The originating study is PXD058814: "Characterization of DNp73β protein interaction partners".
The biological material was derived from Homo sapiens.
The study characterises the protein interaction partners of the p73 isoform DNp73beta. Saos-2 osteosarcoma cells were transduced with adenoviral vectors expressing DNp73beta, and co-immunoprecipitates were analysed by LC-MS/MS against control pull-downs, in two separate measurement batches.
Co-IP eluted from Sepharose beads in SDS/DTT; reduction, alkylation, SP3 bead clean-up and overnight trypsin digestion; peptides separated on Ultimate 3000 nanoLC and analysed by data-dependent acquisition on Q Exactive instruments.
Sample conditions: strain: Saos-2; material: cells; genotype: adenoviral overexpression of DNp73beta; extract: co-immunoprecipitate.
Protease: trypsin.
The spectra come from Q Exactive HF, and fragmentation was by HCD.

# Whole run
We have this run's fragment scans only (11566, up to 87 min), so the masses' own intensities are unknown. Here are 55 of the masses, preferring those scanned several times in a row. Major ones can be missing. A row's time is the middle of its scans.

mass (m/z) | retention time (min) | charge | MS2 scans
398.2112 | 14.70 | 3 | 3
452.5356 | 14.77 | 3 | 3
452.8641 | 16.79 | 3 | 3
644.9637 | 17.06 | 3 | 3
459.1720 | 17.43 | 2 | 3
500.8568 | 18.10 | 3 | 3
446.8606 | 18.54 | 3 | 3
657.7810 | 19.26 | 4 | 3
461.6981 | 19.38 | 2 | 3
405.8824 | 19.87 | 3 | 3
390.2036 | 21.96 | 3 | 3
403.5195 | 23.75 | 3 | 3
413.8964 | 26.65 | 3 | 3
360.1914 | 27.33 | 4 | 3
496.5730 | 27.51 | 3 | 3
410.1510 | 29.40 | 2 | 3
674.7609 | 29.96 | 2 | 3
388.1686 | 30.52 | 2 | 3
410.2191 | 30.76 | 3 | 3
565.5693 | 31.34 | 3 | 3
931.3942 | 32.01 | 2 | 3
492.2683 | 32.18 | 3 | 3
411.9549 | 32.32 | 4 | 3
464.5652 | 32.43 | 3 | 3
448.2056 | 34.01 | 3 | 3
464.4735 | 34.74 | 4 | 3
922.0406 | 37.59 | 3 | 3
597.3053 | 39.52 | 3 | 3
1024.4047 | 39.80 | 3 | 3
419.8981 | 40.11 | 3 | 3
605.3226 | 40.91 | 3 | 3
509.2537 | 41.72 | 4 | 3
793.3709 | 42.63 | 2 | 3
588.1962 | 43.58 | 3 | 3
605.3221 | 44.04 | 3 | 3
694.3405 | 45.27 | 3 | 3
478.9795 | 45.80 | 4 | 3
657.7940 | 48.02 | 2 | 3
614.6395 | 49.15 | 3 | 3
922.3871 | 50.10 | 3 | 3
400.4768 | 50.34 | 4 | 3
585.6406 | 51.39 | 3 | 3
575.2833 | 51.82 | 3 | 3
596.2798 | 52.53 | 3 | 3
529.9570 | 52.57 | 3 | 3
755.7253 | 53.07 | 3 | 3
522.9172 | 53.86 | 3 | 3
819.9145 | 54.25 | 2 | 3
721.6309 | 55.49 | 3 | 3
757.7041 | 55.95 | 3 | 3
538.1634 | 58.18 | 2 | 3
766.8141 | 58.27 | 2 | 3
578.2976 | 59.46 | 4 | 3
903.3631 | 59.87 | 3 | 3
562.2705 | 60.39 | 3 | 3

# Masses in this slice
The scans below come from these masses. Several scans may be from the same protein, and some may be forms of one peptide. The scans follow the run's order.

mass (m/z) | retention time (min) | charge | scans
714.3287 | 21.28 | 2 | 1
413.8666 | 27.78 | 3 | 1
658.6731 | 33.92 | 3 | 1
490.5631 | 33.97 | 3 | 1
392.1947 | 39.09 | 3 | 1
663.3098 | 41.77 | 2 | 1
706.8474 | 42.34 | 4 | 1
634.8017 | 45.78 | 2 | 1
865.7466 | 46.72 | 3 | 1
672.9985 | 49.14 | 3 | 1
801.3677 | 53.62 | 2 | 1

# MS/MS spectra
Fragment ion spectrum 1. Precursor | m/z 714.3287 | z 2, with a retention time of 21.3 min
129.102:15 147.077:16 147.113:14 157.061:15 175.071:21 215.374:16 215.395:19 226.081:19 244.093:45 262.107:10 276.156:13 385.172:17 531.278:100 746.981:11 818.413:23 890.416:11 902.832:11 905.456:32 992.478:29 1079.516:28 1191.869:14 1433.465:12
Assigned peaks: y1 +K = 147.113, y2 +E = 276.156, y5 +PSA = 531.278, y8 +SSI = 818.413, y9 +S = 905.456, y10 +S = 992.478, y11 +S = 1079.516, b2 +SS = 175.071, b3 +S = 262.107, y1-H2O = 129.102, b2-H2O = 157.061, b3-H2O = 244.093, a2 = 147.077, PSAE internal = 385.172
What it could be:
1. SSSSSSSSSIPSAEK (99%)

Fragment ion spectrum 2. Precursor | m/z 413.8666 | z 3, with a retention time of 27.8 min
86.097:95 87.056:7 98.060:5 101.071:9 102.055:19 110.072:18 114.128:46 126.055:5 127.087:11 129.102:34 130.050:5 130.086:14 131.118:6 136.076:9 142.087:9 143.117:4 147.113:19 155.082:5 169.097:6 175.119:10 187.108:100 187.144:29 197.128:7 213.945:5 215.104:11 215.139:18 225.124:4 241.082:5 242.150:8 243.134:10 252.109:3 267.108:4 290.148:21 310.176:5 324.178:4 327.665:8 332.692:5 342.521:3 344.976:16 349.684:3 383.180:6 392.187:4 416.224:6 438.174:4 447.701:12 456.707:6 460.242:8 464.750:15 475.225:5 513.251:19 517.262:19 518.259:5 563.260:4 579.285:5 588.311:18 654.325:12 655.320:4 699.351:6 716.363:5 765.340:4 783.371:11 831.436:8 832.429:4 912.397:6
Assigned peaks: y1 +K = 147.113, y4 +PSE = 460.242, y5 +G = 517.262, y6 +H = 654.325, y6(2+) = 327.665, y7 +E = 783.371, y7(2+) = 392.187, y8 +E = 912.397, y8(2+) = 456.707, y9(2+) +I = 513.251, b2 +DV = 215.104, y1-H2O = 129.102, y1-NH3 = 130.086, y7-H2O(2+) = 383.180, y8-H2O(2+) = 447.701, b3-H2O = 310.176, a2 = 187.108, GP-CO internal = 127.087, GP internal = 155.082, IE-CO internal = 215.139, IE-H2O internal = 225.124, IE internal = 243.134, EH internal = 267.108, immonium L/I = 86.097, immonium E = 102.055, immonium H = 110.072
What it could be:
1. DVIEEHGPSEK (99%)

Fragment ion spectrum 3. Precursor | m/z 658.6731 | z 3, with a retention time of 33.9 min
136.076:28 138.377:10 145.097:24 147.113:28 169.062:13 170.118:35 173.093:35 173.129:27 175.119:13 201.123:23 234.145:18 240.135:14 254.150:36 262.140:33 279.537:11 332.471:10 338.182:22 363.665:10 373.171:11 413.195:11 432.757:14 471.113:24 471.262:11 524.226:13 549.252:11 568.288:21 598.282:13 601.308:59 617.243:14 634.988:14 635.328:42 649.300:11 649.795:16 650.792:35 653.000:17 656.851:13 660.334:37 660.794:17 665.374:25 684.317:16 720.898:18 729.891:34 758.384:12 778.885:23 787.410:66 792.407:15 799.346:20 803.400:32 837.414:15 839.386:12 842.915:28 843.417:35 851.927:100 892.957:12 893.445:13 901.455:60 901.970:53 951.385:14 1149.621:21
Assigned peaks: y1 +R = 175.119, y9(2+) = 601.308, y13(2+) = 851.927, y13(3+) = 568.288, y14(2+) +V = 901.455, b2 +TA = 173.093, b6 = 660.334, b14(2+) = 843.417, y6-NH3 = 787.410, y13-H2O(2+) = 842.915, y14-NH3(2+) = 892.957, b3-H2O = 254.150, a2 = 145.097, p-NH3(3+) = 653.000, immonium Y = 136.076
What it could be:
1. TAVMKELYSFLHHQNR (90%)

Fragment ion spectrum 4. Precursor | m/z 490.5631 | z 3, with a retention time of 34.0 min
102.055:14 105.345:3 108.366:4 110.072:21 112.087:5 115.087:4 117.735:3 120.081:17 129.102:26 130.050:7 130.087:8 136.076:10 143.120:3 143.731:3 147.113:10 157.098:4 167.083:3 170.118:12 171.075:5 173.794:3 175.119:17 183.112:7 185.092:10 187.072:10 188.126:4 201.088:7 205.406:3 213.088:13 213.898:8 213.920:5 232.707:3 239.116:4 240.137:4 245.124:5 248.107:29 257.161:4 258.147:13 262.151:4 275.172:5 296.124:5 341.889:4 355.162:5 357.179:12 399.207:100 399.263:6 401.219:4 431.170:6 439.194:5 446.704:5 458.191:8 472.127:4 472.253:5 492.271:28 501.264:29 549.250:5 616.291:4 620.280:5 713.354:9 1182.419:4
Assigned peaks: y1 +K = 147.113, y2 +Q = 275.172, y4 +PE = 501.264, y5 +D = 616.291, y6 +P = 713.354, y6(2+) = 357.179, b4 = 458.191, y1-H2O = 129.102, y1-NH3 = 130.087, y2-H2O = 257.161, y2-NH3 = 258.147, immonium E = 102.055
What it could be:
1. QEAELGEPDPEQK (99%)

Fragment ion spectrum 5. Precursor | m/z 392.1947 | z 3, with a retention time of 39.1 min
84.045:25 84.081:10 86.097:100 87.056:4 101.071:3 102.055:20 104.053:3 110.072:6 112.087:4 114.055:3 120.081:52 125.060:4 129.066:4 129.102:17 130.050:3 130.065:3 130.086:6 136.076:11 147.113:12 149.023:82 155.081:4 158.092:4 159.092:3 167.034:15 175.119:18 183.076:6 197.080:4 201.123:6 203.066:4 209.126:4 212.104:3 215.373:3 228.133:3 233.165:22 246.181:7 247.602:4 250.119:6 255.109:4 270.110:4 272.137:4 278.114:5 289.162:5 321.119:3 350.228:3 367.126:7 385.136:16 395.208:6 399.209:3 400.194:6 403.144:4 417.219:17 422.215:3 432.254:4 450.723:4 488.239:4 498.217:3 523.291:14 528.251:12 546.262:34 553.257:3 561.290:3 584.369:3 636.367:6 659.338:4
Assigned peaks: y1 +R = 175.119, y2 +N = 289.162, y3 +Q = 417.219, y4 +E = 546.262, y5 +L = 659.338, b4 = 403.144, y1-NH3 = 158.092, y2-NH3 = 272.137, y3-H2O = 399.209, y3-NH3 = 400.194, y4-H2O = 528.251, b2-H2O = 183.076, b3-H2O = 270.110, b4-H2O = 385.136, b5-H2O = 498.217, a1 = 102.055, immonium E-H2O = 84.045, immonium L/I = 86.097, immonium N = 87.056, immonium Q = 101.071, immonium R-NH3 = 112.087
What it could be:
1. EASDLLEQNR (99%)

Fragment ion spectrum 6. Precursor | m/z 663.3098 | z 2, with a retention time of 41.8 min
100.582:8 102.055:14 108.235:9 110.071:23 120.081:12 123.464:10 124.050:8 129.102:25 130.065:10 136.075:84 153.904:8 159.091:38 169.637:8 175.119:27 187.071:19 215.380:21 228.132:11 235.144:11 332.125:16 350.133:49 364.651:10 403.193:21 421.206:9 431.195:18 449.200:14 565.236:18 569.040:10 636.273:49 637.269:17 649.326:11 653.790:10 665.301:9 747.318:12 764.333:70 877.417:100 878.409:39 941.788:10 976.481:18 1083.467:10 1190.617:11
Assigned peaks: y1 +R = 175.119, y4 +TC[Carbamidomethyl]E = 565.236, y5 +A = 636.273, y6 +Q = 764.333, y7 +L = 877.417, y8 +V = 976.481, b2 +EG = 187.071, b3 +Y = 350.133, b4 +V = 449.200, b3-H2O = 332.125, b4-H2O = 431.195, a1 = 102.055, a4 = 421.206, immonium Y = 136.075
What it could be:
1. EGYVLQATC[Carbamidomethyl]ER (99%)

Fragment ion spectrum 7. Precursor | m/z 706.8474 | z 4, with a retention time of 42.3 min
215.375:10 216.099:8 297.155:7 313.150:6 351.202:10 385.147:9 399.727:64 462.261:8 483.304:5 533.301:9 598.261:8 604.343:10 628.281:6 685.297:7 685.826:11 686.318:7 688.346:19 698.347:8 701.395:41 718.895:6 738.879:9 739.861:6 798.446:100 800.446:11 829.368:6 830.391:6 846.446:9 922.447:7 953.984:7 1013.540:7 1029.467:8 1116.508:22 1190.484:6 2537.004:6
Assigned peaks: y4 = 462.261, y5 +A = 533.301, y6 +A = 604.343, y7 +P = 701.395, y7(2+) = 351.202, y8 +P = 798.446, y8(2+) = 399.727, y10 +SQ = 1013.540, b8 = 829.368, b10 +SL = 1029.467, b11 +S = 1116.508, y14-NH3(2+) = 698.347, QS internal = 216.099, PAQ internal = 297.155, QSP internal = 313.150
What it could be:
1. TKDQPDGSSLSPAQSPSQSQPPAASSLR (90%)

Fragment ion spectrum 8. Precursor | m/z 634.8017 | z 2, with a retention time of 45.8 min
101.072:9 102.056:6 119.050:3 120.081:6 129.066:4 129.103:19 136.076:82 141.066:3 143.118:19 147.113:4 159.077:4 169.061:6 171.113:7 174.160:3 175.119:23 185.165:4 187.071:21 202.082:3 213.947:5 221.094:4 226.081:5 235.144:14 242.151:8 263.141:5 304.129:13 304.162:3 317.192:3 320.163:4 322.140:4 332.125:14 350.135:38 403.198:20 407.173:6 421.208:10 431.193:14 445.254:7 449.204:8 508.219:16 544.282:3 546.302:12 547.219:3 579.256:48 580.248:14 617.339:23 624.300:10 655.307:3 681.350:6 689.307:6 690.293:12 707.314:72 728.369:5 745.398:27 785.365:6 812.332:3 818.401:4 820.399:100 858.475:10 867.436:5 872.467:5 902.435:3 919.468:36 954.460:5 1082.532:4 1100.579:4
Compared with scan 6, the neutral mass is about 57.02 Da lighter. Recurring here: that scan's b2, b3, b4 and y1. Moved by the same mass: that scan's y4 to 508.219, y5 to 579.256, y6 to 707.314, y7 to 820.399, y8 to 919.468.
Assigned peaks: y1 +R = 175.119, y2 +E = 304.162, y3 +C = 407.173, y4 +T = 508.219, y5 +A = 579.256, y6 +Q = 707.314, y7 +L = 820.399, y8 +V = 919.468, y9 +Y = 1082.532, b2 +EG = 187.071, b3 +Y = 350.135, b4 +V = 449.204, y6-H2O = 689.307, y6-NH3 = 690.293, y8-NH3 = 902.435, b2-H2O = 169.061, b3-H2O = 332.125, b4-H2O = 431.193, b5-H2O = 544.282, a1 = 102.056, a2 = 159.077, a3 = 322.140, a4 = 421.208, GY internal = 221.094, YV-CO internal = 235.144, LQ internal = 242.151, YV internal = 263.141, GYV internal = 320.163, immonium Q = 101.072, immonium Y = 136.076
What it could be:
1. EGYVLQATCER (99%)

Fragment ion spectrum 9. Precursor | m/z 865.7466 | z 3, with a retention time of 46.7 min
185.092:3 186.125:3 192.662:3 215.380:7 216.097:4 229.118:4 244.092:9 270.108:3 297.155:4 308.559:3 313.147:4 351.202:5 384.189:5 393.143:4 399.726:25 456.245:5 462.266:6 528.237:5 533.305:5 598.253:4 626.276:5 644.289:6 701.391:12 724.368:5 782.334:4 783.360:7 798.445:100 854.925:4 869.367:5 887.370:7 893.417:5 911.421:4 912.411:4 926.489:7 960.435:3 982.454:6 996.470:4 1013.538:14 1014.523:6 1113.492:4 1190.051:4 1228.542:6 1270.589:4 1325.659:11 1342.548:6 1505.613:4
Against scan 7, this peptide measures about 229.14 Da lighter. Recurring here: scan 7's y4, y5, y7, y7(2+), y8, y8(2+) and y10. Shifted by that mass: that scan's b11 to 887.370 (b9 here).
Assigned peaks: y4 = 462.266, y5 +A = 533.305, y7 +PA = 701.391, y7(2+) = 351.202, y8 +P = 798.445, y8(2+) = 399.726, y9 +Q = 926.489, y10 +S = 1013.538, y13 +PSQ = 1325.659, y17(2+) = 854.925, b2 +DQ = 244.092, b9 = 887.370, b8-H2O = 782.334, b9-H2O = 869.367, a2 = 216.097, a3 = 313.147, SP internal = 185.092, PDG internal = 270.108, PAQ internal = 297.155, SPAQ internal = 384.189, PSQSQ internal = 528.237
What it could be:
1. DQPDGSSLSPAQSPSQSQPPAASSLR (90%)

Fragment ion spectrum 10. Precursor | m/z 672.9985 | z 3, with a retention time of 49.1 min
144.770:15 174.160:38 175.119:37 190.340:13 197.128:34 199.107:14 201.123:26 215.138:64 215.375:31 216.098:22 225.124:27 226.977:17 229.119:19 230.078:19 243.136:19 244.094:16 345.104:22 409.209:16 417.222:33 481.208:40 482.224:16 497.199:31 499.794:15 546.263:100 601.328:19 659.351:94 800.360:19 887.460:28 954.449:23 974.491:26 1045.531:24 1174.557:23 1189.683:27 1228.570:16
Against scan 5, the neutral mass is about 842.41 Da heavier. Recurring here: scan 5's y1, y3, y4 and y5.
Assigned peaks: y1 +R = 175.119, y3 +QN = 417.222, y4 +E = 546.263, y5 +L = 659.351, y7 +DL = 887.460, y8 +S = 974.491, y9 +A = 1045.531, b2 +EL = 243.136, b2-H2O = 225.124, b4-H2O = 482.224, b8-H2O = 954.449, a2 = 215.138, DL-CO internal = 201.123, QS internal = 216.098, DL internal = 229.119
What it could be:
1. ELEQSQKEASDLLEQNR (99%)

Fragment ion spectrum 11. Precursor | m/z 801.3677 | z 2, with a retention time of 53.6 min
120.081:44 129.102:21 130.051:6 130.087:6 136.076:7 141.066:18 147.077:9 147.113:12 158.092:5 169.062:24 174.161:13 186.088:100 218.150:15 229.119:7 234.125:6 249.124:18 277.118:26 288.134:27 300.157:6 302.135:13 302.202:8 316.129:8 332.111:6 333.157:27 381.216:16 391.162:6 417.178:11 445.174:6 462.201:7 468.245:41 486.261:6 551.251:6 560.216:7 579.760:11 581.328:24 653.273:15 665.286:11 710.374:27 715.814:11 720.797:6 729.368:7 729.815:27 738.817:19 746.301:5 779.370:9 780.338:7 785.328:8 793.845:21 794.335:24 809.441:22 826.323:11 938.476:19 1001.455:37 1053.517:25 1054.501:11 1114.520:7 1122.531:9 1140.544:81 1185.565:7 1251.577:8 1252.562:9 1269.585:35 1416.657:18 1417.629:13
Assigned peaks: -
What it could be: unknown

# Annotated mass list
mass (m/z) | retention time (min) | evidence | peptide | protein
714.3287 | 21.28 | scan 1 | SSSSSSSSSIPSAEK | MPRIP
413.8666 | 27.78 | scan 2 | DVIEEHGPSEK | FXR1
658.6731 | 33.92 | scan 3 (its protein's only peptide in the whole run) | TAVMKELYSFLHHQNR | ENDOU (rests on one peptide)
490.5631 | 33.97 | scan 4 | QEAELGEPDPEQK | MPRIP
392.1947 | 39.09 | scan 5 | EASDLLEQNR | MPRIP
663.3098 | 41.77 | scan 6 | EGYVLQATC[Carbamidomethyl]ER | MPRIP
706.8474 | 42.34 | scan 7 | TKDQPDGSSLSPAQSPSQSQPPAASSLR | MPRIP
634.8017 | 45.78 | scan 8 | EGYVLQATCER | MPRIP
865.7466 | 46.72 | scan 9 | DQPDGSSLSPAQSPSQSQPPAASSLR | MPRIP
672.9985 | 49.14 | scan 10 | ELEQSQKEASDLLEQNR | MPRIP
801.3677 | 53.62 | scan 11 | unknown | -

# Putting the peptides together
- Scans 1, 4, 5, 6, 7, 8, 9 and 10: 7 peptides of Myosin phosphatase Rho-interacting protein (MPRIP, Q6WCQ1). These scans cover residues 181-195, 210-237, 515-527, 682-698 and 716-726 of its 1025 residues.